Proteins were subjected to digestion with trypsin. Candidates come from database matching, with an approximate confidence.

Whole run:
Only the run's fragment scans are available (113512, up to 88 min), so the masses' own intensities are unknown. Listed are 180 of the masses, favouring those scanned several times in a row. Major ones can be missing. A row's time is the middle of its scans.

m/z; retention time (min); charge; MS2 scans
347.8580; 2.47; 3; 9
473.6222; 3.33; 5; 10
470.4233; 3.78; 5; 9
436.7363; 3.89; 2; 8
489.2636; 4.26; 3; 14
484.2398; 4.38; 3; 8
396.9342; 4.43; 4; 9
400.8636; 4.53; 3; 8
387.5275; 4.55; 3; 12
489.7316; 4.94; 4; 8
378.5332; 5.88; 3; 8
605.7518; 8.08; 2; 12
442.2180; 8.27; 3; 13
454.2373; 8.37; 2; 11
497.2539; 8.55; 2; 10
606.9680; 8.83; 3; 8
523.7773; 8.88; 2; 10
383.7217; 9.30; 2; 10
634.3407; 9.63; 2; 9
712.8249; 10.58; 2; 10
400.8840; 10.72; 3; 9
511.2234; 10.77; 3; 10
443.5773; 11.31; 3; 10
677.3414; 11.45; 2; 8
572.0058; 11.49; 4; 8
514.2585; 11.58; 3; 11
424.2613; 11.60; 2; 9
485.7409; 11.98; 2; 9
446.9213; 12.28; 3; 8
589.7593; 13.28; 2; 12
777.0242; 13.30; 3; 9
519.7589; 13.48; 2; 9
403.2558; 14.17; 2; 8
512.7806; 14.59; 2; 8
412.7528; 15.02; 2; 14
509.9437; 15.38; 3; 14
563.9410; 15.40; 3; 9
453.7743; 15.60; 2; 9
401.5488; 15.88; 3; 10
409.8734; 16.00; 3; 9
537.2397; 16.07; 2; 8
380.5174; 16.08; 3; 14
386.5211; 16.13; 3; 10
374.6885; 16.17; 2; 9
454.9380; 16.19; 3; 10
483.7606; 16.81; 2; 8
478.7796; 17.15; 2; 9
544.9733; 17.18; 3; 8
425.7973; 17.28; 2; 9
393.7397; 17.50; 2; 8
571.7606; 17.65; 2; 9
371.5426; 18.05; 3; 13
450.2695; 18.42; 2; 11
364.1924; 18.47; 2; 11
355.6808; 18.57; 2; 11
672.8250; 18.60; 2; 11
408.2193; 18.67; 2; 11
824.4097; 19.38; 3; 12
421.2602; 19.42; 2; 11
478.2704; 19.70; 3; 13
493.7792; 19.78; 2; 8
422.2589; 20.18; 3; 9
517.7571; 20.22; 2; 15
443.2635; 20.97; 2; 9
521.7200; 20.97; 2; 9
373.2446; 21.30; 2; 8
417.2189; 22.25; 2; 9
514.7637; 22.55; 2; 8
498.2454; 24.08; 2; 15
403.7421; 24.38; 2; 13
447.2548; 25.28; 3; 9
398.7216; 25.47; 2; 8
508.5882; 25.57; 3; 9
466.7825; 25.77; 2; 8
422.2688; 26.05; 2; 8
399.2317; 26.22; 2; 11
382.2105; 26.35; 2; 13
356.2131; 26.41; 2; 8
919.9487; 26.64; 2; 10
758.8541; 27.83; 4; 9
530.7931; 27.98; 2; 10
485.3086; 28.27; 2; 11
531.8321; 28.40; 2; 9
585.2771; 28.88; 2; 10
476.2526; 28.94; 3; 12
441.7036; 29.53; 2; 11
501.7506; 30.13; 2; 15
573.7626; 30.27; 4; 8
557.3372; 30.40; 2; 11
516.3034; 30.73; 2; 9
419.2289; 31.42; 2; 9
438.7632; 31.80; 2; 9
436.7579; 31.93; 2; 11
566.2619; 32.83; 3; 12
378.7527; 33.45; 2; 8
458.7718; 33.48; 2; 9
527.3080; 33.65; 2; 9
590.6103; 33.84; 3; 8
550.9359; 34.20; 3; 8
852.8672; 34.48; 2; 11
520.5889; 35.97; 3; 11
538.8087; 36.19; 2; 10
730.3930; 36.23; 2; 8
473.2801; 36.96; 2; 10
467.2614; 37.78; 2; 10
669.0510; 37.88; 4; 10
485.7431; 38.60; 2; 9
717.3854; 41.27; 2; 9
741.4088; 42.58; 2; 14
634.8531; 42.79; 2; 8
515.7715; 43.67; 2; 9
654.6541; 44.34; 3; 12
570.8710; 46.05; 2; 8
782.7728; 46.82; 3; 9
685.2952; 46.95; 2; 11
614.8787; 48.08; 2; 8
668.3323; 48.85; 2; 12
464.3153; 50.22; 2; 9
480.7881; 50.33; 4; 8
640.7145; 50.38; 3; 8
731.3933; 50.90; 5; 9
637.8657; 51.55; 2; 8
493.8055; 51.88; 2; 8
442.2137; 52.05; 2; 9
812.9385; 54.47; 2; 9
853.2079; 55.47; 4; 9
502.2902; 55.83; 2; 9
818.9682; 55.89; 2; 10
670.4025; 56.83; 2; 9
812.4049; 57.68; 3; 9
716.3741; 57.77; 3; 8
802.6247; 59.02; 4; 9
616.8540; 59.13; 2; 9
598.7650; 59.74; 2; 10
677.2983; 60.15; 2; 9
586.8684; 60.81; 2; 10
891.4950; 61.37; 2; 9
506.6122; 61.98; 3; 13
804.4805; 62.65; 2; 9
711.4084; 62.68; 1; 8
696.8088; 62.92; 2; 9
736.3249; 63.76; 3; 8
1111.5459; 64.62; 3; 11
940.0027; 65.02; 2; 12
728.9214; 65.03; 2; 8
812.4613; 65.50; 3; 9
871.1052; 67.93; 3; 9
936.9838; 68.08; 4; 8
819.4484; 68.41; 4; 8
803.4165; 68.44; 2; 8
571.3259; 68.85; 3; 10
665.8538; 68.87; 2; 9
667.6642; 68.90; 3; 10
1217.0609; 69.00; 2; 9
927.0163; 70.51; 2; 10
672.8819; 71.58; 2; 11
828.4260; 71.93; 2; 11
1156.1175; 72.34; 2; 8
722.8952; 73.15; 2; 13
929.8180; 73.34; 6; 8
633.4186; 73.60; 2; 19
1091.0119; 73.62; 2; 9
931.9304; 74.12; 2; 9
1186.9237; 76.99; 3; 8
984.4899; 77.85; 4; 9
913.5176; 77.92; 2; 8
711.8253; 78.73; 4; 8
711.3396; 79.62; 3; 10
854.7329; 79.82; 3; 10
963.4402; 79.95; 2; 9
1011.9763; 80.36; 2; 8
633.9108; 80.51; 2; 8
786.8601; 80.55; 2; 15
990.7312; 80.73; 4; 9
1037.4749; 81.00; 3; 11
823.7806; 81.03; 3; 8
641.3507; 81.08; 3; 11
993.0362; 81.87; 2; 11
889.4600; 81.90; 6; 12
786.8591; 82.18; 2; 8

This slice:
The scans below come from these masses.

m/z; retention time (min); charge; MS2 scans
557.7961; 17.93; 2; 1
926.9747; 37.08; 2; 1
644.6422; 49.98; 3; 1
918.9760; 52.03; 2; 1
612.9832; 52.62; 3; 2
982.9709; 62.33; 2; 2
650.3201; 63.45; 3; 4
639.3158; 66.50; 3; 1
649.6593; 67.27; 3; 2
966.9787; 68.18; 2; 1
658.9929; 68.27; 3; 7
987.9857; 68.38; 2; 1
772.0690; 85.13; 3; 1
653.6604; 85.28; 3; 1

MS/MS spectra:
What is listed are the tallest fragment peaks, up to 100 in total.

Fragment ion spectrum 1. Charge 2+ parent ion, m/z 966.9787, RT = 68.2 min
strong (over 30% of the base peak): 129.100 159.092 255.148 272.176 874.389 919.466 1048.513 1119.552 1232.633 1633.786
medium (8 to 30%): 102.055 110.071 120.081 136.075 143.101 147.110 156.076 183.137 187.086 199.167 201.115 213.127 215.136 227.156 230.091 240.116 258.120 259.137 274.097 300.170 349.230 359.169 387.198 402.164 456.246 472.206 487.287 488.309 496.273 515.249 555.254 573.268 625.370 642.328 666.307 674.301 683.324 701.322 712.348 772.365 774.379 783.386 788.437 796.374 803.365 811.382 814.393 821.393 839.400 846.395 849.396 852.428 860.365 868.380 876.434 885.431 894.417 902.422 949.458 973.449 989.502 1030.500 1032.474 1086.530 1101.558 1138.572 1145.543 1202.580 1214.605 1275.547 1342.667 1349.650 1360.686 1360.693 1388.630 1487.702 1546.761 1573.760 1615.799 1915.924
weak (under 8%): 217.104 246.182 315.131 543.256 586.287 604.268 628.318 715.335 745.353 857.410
Peptide call: WLSGEQLAEMYHELVK
Confidence: almost certain
Other candidates: none
Matched peaks: {"246.182": "y2 +VK", "488.309": "y4 +EL", "625.370": "y5 +H", "788.437": "y6 +Y", "919.466": "y7 +M", "1048.513": "y8 +E", "1119.552": "y9 +A", "1232.633": "y10 +L", "1360.693": "y11 +Q", "1546.761": "y13 +GE", "1633.786": "y14 +S", "300.170": "b2 +WL", "387.198": "b3 +S", "573.268": "b5 +GE", "701.322": "b6 +Q", "1145.543": "b10", "1030.500": "y8-H2O", "1342.667": "y11-H2O", "1615.799": "y14-H2O", "555.254": "b5-H2O", "683.324": "b6-H2O", "272.176": "a2", "315.131": "internal GEQ", "402.164": "internal SGEQ", "543.256": "internal YHEL", "102.055": "imm(E)", "110.071": "imm(H)", "136.075": "imm(Y)", "159.092": "imm(W)"}

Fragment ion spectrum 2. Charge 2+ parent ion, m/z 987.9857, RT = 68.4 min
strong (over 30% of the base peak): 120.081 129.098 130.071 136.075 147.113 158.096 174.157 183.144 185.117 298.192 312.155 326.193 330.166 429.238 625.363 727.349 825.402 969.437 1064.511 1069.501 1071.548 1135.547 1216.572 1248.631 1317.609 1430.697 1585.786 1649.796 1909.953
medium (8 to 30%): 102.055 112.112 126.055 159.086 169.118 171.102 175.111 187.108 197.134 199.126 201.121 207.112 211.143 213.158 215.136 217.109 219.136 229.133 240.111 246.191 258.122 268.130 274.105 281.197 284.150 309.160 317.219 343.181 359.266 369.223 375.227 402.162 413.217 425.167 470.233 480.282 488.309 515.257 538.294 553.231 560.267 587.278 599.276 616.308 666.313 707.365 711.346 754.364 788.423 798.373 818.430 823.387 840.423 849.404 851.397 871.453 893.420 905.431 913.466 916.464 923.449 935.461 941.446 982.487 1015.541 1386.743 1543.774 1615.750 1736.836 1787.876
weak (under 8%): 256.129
Against scan 1, the neutral mass is about 42.01 Da heavier. The peaks in common include that scan's y4, y5 and y6.
Peptide call: [Delta:H(2)C(2)]-WLSGEQLAEM[Oxidation]YHELVK
Confidence: more likely than not
Other candidates: none
Matched peaks: {"147.113": "y1 +K", "359.266": "y3 +LV", "488.309": "y4 +E", "625.363": "y5 +H", "788.423": "y6 +Y", "935.461": "y7 +M[Oxidation]", "1064.511": "y8 +E", "1135.547": "y9 +A", "1248.631": "y10 +L", "1649.796": "y14", "825.402": "y14++", "413.217": "b3 +[Delta:H(2)C(2)]-WLS", "470.233": "b4 +G", "599.276": "b5 +E", "727.349": "b6 +Q", "840.423": "b7 +L", "1071.548": "y9-CH4SO", "616.308": "y10-NH3++", "1585.786": "y14-CH4SO", "823.387": "b7-NH3", "298.192": "a2", "274.105": "internal SGE", "402.162": "internal SGEQ", "102.055": "imm(E)", "136.075": "imm(Y)"}

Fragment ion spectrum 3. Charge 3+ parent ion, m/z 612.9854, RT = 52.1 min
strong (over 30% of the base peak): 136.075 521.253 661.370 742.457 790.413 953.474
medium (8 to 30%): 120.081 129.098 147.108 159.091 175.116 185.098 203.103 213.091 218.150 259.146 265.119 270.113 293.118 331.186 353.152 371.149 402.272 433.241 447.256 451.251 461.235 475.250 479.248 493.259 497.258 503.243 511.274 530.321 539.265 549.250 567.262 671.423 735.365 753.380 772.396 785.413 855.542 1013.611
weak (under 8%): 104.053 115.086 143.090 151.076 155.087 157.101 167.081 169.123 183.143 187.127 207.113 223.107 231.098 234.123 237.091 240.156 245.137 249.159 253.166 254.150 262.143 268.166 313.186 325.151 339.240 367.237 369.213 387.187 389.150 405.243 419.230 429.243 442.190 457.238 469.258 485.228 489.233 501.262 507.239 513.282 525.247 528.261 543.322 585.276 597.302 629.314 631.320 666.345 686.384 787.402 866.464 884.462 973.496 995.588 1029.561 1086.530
Peptide call: VGPLTESSIYEMQALAK
Confidence: almost certain
Other candidates: none
Matched peaks: {"218.150": "y2 +AK", "402.272": "y4 +AL", "530.321": "y5 +Q", "661.370": "y6 +M", "331.186": "y6++", "790.413": "y7 +E", "953.474": "y8 +Y", "254.150": "b3 +VGP", "367.237": "b4 +L", "884.462": "b9", "772.396": "y7-H2O", "666.345": "b7-H2O", "753.380": "b8-H2O", "866.464": "b9-H2O", "339.240": "a4", "268.166": "internal GPL", "313.186": "internal QAL", "369.213": "internal GPLT", "389.150": "internal EMQ", "104.053": "imm(M)", "136.075": "imm(Y)"}

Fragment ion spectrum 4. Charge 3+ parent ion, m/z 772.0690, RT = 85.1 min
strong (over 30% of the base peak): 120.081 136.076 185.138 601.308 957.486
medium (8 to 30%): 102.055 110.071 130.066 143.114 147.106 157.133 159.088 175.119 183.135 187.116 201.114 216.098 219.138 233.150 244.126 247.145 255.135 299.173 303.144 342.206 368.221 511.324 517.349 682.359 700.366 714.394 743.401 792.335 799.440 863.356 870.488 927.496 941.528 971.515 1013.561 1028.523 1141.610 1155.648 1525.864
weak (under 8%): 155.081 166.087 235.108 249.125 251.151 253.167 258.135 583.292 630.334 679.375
Peptide call: GLGSSGAAVVAGVM[Oxidation]LANEIGQLHF
Confidence: highly likely
Other candidates: none
Matched peaks: {"166.087": "y1 +F", "303.144": "y2 +H", "601.308": "y5 +GQL", "714.394": "y6 +I", "957.486": "y8 +NE", "1028.523": "y9 +A", "1141.610": "y10 +L", "700.366": "b9", "799.440": "b10 +V", "870.488": "b11 +A", "927.496": "b12 +G", "583.292": "b8-H2O", "682.359": "b9-H2O", "216.098": "internal SGA", "299.173": "internal LAN", "102.055": "imm(E)", "110.071": "imm(H)", "120.081": "imm(F)"}

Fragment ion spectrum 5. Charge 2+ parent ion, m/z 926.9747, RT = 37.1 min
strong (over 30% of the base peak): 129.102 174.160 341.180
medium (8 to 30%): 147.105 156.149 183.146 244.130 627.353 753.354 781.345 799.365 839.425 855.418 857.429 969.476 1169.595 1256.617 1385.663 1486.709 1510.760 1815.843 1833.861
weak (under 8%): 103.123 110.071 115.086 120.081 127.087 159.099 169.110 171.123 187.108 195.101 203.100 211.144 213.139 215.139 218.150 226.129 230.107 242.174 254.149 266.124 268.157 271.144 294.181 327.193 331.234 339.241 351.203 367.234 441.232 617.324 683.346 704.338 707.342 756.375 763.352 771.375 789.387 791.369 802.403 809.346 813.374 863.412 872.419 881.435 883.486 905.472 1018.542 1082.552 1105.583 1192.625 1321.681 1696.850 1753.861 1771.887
Compared with scan 3, the neutral mass is about 16.00 Da heavier. Recurring here: that scan's b3, b4 and y2. Moved by the same mass: scan 3's y8 to 969.476.
Peptide call: VGPLTESSIYEM[Oxidation]QALAK
Confidence: almost certain
Other candidates: none
Matched peaks: {"218.150": "y2 +AK", "331.234": "y3 +L", "969.476": "y8", "1082.552": "y9 +I", "1169.595": "y10 +S", "1256.617": "y11 +S", "1385.663": "y12 +E", "1486.709": "y13 +T", "1696.850": "y15 +PL", "1753.861": "y16 +G", "254.149": "b3 +VGP", "367.234": "b4 +L", "789.387": "y7-NH3", "905.472": "y8-CH4SO", "1105.583": "y10-CH4SO", "1192.625": "y11-CH4SO", "129.102": "a2", "339.241": "a4", "441.232": "internal PLTE"}

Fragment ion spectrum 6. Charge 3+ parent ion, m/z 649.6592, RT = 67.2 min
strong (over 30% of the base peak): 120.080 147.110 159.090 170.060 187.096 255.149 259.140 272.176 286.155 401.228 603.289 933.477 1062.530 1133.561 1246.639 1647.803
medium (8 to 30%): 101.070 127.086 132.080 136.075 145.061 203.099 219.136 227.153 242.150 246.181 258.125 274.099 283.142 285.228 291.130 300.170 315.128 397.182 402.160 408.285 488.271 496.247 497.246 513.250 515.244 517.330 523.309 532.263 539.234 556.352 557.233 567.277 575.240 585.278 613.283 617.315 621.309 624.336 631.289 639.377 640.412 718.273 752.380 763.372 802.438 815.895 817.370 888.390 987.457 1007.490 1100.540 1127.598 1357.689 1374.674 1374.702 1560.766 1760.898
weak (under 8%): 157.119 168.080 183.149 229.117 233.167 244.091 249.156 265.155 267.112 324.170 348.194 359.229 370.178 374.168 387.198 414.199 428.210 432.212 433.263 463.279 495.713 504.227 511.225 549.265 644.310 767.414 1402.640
Against scan 1, this peptide measures about 14.01 Da heavier. The peaks in common include that scan's b2, b3 and y2. Moved by the same mass: that scan's y5 to 639.377, y6 to 802.438, y7 to 933.477, y8 to 1062.530, y9 to 1133.561.
Peptide call: WLSGEQLAEMYHE[Methyl]LVK
Confidence: highly likely
Other candidates: none
Matched peaks: {"147.110": "y1 +K", "246.181": "y2 +V", "639.377": "y5 +HE[Methyl]L", "802.438": "y6 +Y", "933.477": "y7 +M", "1062.530": "y8 +E", "1133.561": "y9 +A", "567.277": "y9++", "1246.639": "y10 +L", "1374.702": "y11 +Q", "752.380": "y12++ +E", "1560.766": "y13 +G", "1647.803": "y14 +S", "1760.898": "y15 +L", "300.170": "b2 +WL", "387.198": "b3 +S", "1357.689": "y11-NH3", "815.895": "y14-NH3++", "272.176": "a2", "145.061": "internal SG", "242.150": "internal QL", "315.128": "internal GEQ", "402.160": "internal SGEQ", "428.210": "internal GEQL", "101.070": "imm(Q)", "136.075": "imm(Y)", "159.090": "imm(W)"}

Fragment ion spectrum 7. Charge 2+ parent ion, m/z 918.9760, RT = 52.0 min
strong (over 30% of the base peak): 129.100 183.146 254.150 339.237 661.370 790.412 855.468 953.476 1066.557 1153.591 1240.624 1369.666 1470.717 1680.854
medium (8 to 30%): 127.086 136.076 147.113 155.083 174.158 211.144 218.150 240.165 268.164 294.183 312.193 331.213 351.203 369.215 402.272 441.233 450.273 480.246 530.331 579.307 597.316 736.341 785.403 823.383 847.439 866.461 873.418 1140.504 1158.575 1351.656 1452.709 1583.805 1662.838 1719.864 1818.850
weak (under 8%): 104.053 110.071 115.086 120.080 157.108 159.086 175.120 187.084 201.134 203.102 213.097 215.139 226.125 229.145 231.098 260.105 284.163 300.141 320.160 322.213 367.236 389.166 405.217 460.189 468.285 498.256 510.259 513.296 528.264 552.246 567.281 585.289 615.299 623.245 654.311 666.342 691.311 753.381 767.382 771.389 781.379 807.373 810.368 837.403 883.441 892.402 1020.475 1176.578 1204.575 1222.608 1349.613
The same neutral mass as scan 3, at another charge and at about the same time. Recurring here: scan 3's b3, b4, y2, y4, y5, y6, y7 and y8.
Peptide call: VGPLTESSIYEMQALAK
Confidence: almost certain
Other candidates: none
Matched peaks: {"147.113": "y1 +K", "218.150": "y2 +A", "402.272": "y4 +AL", "530.331": "y5 +Q", "661.370": "y6 +M", "790.412": "y7 +E", "953.476": "y8 +Y", "1066.557": "y9 +I", "1153.591": "y10 +S", "1240.624": "y11 +S", "1369.666": "y12 +E", "1470.717": "y13 +T", "1583.805": "y14 +L", "1680.854": "y15 +P", "254.150": "b3 +VGP", "367.236": "b4 +L", "468.285": "b5 +T", "771.389": "b8 +ESS", "1176.578": "b11 +IYE", "1222.608": "y11-H2O", "1351.656": "y12-H2O", "1452.709": "y13-H2O", "1662.838": "y15-H2O", "1719.864": "y16-H2O", "450.273": "b5-H2O", "666.342": "b7-H2O", "753.381": "b8-H2O", "866.461": "b9-H2O", "1158.575": "b11-H2O", "129.100": "a2", "339.237": "a4", "127.086": "internal GP-CO", "155.083": "internal GP", "203.102": "internal TE-CO", "211.144": "internal PL", "215.139": "internal LT", "231.098": "internal TE", "260.105": "internal MQ", "268.164": "internal GPL", "294.183": "internal PLT-H2O", "312.193": "internal PLT", "369.215": "internal GPLT", "441.233": "internal PLTE", "460.189": "internal EMQA", "528.264": "internal PLTES", "615.299": "internal PLTESS", "104.053": "imm(M)", "136.076": "imm(Y)"}

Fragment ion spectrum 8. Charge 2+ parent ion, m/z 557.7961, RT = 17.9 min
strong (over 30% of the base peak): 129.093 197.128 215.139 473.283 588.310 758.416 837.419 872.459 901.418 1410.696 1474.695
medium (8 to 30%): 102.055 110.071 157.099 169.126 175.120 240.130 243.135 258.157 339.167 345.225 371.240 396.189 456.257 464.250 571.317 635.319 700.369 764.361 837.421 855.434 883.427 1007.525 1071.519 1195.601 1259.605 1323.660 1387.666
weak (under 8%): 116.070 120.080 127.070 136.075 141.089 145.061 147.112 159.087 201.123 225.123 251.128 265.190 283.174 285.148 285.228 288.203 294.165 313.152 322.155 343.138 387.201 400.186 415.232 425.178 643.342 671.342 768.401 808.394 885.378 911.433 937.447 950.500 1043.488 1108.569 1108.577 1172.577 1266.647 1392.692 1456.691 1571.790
Peptide call: EINGLDQGLR
Confidence: almost certain
Other candidates: none
Matched peaks: {"175.120": "y1 +R", "288.203": "y2 +L", "345.225": "y3 +G", "473.283": "y4 +Q", "588.310": "y5 +D", "758.416": "y7 +GL", "872.459": "y8 +N", "243.135": "b2 +EI", "456.257": "y4-NH3", "855.434": "y8-NH3", "225.123": "b2-H2O", "339.167": "b3-H2O", "396.189": "b4-H2O", "102.055": "a1", "215.139": "a2", "400.186": "internal NGLD"}

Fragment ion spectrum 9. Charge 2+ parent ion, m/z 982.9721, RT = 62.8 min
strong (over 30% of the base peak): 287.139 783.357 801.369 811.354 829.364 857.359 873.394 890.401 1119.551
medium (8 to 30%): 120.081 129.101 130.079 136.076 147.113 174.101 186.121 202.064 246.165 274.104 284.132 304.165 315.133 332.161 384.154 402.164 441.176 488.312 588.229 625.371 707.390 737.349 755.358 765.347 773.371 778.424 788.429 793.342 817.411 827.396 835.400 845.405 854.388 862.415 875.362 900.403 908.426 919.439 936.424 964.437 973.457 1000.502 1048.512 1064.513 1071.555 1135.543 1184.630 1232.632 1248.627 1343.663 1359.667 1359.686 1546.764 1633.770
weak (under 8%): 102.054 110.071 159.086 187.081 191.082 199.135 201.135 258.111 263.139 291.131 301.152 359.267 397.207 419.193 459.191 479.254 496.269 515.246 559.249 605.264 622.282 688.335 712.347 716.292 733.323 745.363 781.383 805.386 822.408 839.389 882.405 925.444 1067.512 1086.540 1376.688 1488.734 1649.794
Compared with scan 1, this peptide measures about 31.99 Da heavier. The peaks in common include that scan's y4, y5, y6, y8, y9, y10, y13 and y14. Moved by the same mass: that scan's b2 to 332.161, b3 to 419.193, b5 to 605.264, b6 to 733.323.
Peptide call: W[Dioxidation]LSGEQLAEMYHELVK
Confidence: highly likely
Other candidates: none
Matched peaks: {"147.113": "y1 +K", "359.267": "y3 +LV", "488.312": "y4 +E", "625.371": "y5 +H", "788.429": "y6 +Y", "1048.512": "y8 +EM", "1119.551": "y9 +A", "1232.632": "y10 +L", "745.363": "y12++ +EQ", "1546.764": "y13 +G", "1633.770": "y14 +S", "817.411": "y14++", "332.161": "b2 +W[Dioxidation]L", "419.193": "b3 +S", "605.264": "b5 +GE", "733.323": "b6 +Q", "129.101": "y1-H2O", "1343.663": "y11-NH3", "716.292": "b6-NH3", "829.364": "b7-NH3", "900.403": "b8-NH3", "191.082": "a1", "304.165": "a2", "274.104": "internal SGE", "315.133": "internal GEQ", "402.164": "internal SGEQ", "102.054": "imm(E)", "110.071": "imm(H)", "136.076": "imm(Y)"}

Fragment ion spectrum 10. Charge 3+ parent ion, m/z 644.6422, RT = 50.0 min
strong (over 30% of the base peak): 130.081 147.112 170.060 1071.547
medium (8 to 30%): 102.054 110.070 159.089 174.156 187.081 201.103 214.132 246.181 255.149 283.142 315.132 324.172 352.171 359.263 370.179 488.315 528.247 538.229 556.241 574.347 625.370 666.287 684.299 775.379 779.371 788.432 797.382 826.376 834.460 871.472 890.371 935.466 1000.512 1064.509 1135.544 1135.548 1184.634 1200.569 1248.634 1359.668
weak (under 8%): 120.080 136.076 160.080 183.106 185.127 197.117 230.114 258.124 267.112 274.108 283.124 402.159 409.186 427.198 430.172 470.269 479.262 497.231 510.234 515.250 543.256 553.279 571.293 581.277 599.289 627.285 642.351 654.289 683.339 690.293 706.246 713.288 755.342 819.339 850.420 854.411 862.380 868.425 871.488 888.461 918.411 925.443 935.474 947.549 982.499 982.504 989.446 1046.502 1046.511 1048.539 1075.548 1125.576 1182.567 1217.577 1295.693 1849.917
Peptide call: no peptide assigned

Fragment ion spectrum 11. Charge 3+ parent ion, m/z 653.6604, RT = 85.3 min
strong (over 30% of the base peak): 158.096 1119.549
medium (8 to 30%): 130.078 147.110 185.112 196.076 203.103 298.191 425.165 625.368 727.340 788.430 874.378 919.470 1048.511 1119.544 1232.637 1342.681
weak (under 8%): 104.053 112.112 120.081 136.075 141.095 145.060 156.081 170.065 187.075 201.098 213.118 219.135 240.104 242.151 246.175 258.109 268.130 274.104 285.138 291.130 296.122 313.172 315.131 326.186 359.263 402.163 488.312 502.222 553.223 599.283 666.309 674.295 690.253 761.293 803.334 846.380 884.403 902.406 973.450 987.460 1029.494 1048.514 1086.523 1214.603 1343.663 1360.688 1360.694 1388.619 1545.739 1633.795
Relative to scan 1, this peptide measures about 26.02 Da heavier. Shared peaks include scan 1's y5, y6, y7, y8, y9, y10, y11 and y14. Moved by the same mass: that scan's b2 to 326.186, b5 to 599.283, b6 to 727.340.
Peptide call: [Delta:H(2)C(2)]-WLSGEQLAEMYHELVK
Confidence: highly likely
Other candidates: none
Matched peaks: {"147.110": "y1 +K", "359.263": "y3 +LV", "488.312": "y4 +E", "625.368": "y5 +H", "788.430": "y6 +Y", "919.470": "y7 +M", "1048.514": "y8 +E", "1119.549": "y9 +A", "1232.637": "y10 +L", "1360.694": "y11 +Q", "1633.795": "y14 +SGE", "326.186": "b2 +[Delta:H(2)C(2)]-WL", "599.283": "b5 +SGE", "727.340": "b6 +Q", "1342.681": "y11-H2O", "1343.663": "y11-NH3", "298.191": "a2", "274.104": "internal SGE", "315.131": "internal GEQ", "402.163": "internal SGEQ", "104.053": "imm(M)", "136.075": "imm(Y)"}

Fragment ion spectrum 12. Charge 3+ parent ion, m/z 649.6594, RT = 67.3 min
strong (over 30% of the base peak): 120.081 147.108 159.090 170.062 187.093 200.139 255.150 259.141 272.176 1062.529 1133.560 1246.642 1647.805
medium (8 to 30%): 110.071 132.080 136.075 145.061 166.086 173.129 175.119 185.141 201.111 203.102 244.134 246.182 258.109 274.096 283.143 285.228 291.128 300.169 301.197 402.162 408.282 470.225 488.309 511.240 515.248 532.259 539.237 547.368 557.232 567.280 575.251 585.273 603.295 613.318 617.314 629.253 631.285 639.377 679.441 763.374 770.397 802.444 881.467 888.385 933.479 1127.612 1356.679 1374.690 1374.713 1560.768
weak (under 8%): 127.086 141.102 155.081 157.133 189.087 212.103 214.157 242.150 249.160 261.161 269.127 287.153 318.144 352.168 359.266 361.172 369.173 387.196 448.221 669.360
Same precursor as scan 6 and at about the same time. Shared peaks include that scan's y7, y8, y9, y9++, y10, y11, y13 and y14.
Peptide call: WLSGEQLAEMYHE[Methyl]LVK
Confidence: more likely than not
Other candidates: none
Matched peaks: {"246.182": "y2 +VK", "359.266": "y3 +L", "639.377": "y5 +HE[Methyl]", "802.444": "y6 +Y", "933.479": "y7 +M", "1062.529": "y8 +E", "1133.560": "y9 +A", "567.280": "y9++", "1246.642": "y10 +L", "1374.713": "y11 +Q", "1560.768": "y13 +GE", "1647.805": "y14 +S", "300.169": "b2 +WL", "387.196": "b3 +S", "1356.679": "y11-H2O", "272.176": "a2", "145.061": "internal SG", "242.150": "internal QL", "258.109": "internal EQ", "402.162": "internal SGEQ", "110.071": "imm(H)", "136.075": "imm(Y)", "159.090": "imm(W)"}

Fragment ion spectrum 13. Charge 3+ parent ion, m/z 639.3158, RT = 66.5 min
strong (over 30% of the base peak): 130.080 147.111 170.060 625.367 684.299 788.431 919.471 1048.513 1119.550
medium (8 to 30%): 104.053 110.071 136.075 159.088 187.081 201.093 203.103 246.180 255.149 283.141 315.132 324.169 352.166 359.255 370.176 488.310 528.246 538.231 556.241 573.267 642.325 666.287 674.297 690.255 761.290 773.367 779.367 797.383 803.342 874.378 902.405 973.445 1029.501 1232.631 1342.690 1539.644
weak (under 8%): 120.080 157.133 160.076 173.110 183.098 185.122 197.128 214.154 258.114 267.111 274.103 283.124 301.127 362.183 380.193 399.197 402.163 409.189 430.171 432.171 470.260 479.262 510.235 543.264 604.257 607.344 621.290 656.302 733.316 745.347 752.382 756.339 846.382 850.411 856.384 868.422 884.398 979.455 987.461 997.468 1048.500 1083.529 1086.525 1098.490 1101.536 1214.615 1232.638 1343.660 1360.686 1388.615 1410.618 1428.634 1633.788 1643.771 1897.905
Peptide call: no peptide assigned

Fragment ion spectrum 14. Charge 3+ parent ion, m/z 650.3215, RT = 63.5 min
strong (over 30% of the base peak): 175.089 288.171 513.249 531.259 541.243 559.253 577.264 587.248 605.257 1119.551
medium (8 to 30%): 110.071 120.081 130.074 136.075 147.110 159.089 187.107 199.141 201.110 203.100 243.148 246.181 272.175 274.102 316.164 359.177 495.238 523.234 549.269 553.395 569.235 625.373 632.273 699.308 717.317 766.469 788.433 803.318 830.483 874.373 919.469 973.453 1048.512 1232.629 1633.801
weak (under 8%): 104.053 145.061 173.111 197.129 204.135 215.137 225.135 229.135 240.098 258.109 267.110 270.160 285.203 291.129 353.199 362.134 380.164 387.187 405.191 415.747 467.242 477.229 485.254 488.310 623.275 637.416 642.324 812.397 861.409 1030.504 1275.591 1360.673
Against scan 1, this peptide measures about 16.00 Da heavier. Recurring here: scan 1's y5, y6, y7, y8, y9, y10, y11 and y14. Moved by the same mass: that scan's b2 to 316.164, b6 to 717.317.
Peptide call: W[Oxidation]LSGEQLAEMYHELVK
Confidence: more likely than not
Other candidates: none
Matched peaks: {"246.181": "y2 +VK", "488.310": "y4 +EL", "625.373": "y5 +H", "788.433": "y6 +Y", "919.469": "y7 +M", "1048.512": "y8 +E", "1119.551": "y9 +A", "1232.629": "y10 +L", "1360.673": "y11 +Q", "1633.801": "y14 +SGE", "316.164": "b2 +W[Oxidation]L", "717.317": "b6", "1030.504": "b9 +LAE", "699.308": "b6-H2O", "812.397": "b7-H2O", "175.089": "a1", "288.171": "a2", "274.102": "internal SGE", "387.187": "internal LSGE", "104.053": "imm(M)", "110.071": "imm(H)", "136.075": "imm(Y)", "159.089": "imm(W)"}

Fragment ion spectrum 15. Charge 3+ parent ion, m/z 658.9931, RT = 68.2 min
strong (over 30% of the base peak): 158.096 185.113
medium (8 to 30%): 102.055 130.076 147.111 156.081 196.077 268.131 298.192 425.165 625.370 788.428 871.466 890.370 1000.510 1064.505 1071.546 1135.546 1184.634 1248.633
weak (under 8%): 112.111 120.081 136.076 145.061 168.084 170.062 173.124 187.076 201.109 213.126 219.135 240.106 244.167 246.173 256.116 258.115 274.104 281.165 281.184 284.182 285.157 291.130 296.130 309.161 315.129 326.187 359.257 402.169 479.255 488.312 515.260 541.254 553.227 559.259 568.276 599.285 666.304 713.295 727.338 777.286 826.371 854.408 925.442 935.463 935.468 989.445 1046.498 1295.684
Relative to scan 11, this peptide measures about 16.00 Da heavier. Shared peaks include that scan's b2, b5, b6, y1, y4, y5 and y6. Shifted by that mass: that scan's y7 to 935.468, y8 to 1064.505, y9 to 1135.546, y10 to 1248.633.
Peptide call: [Delta:H(2)C(2)]-WLSGEQLAEM[Oxidation]YHELVK
Confidence: highly likely
Other candidates: none
Matched peaks: {"147.111": "y1 +K", "488.312": "y4 +ELV", "625.370": "y5 +H", "788.428": "y6 +Y", "935.468": "y7 +M[Oxidation]", "1064.505": "y8 +E", "1135.546": "y9 +A", "568.276": "y9++", "1248.633": "y10 +L", "326.187": "b2 +[Delta:H(2)C(2)]-WL", "599.285": "b5 +SGE", "727.338": "b6 +Q", "871.466": "y7-CH4SO", "1000.510": "y8-CH4SO", "1046.498": "y8-H2O", "1071.546": "y9-CH4SO", "1184.634": "y10-CH4SO", "298.192": "a2", "274.104": "internal SGE", "315.129": "internal GEQ", "102.055": "imm(E)", "136.076": "imm(Y)"}

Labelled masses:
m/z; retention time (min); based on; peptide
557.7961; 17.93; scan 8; EINGLDQGLR
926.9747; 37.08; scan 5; VGPLTESSIYEM[Oxidation]QALAK
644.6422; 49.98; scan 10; not assigned
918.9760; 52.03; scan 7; VGPLTESSIYEMQALAK
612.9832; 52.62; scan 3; VGPLTESSIYEMQALAK
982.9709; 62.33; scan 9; W[Dioxidation]LSGEQLAEMYHELVK
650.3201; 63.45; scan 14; W[Oxidation]LSGEQLAEMYHELVK (uncertain)
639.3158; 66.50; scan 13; not assigned
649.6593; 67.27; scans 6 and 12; WLSGEQLAEMYHE[Methyl]LVK
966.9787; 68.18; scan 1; WLSGEQLAEMYHELVK
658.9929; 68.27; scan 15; [Delta:H(2)C(2)]-WLSGEQLAEM[Oxidation]YHELVK
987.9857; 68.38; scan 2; [Delta:H(2)C(2)]-WLSGEQLAEM[Oxidation]YHELVK (uncertain)
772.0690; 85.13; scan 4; GLGSSGAAVVAGVM[Oxidation]LANEIGQLHF
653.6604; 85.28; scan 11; [Delta:H(2)C(2)]-WLSGEQLAEMYHELVK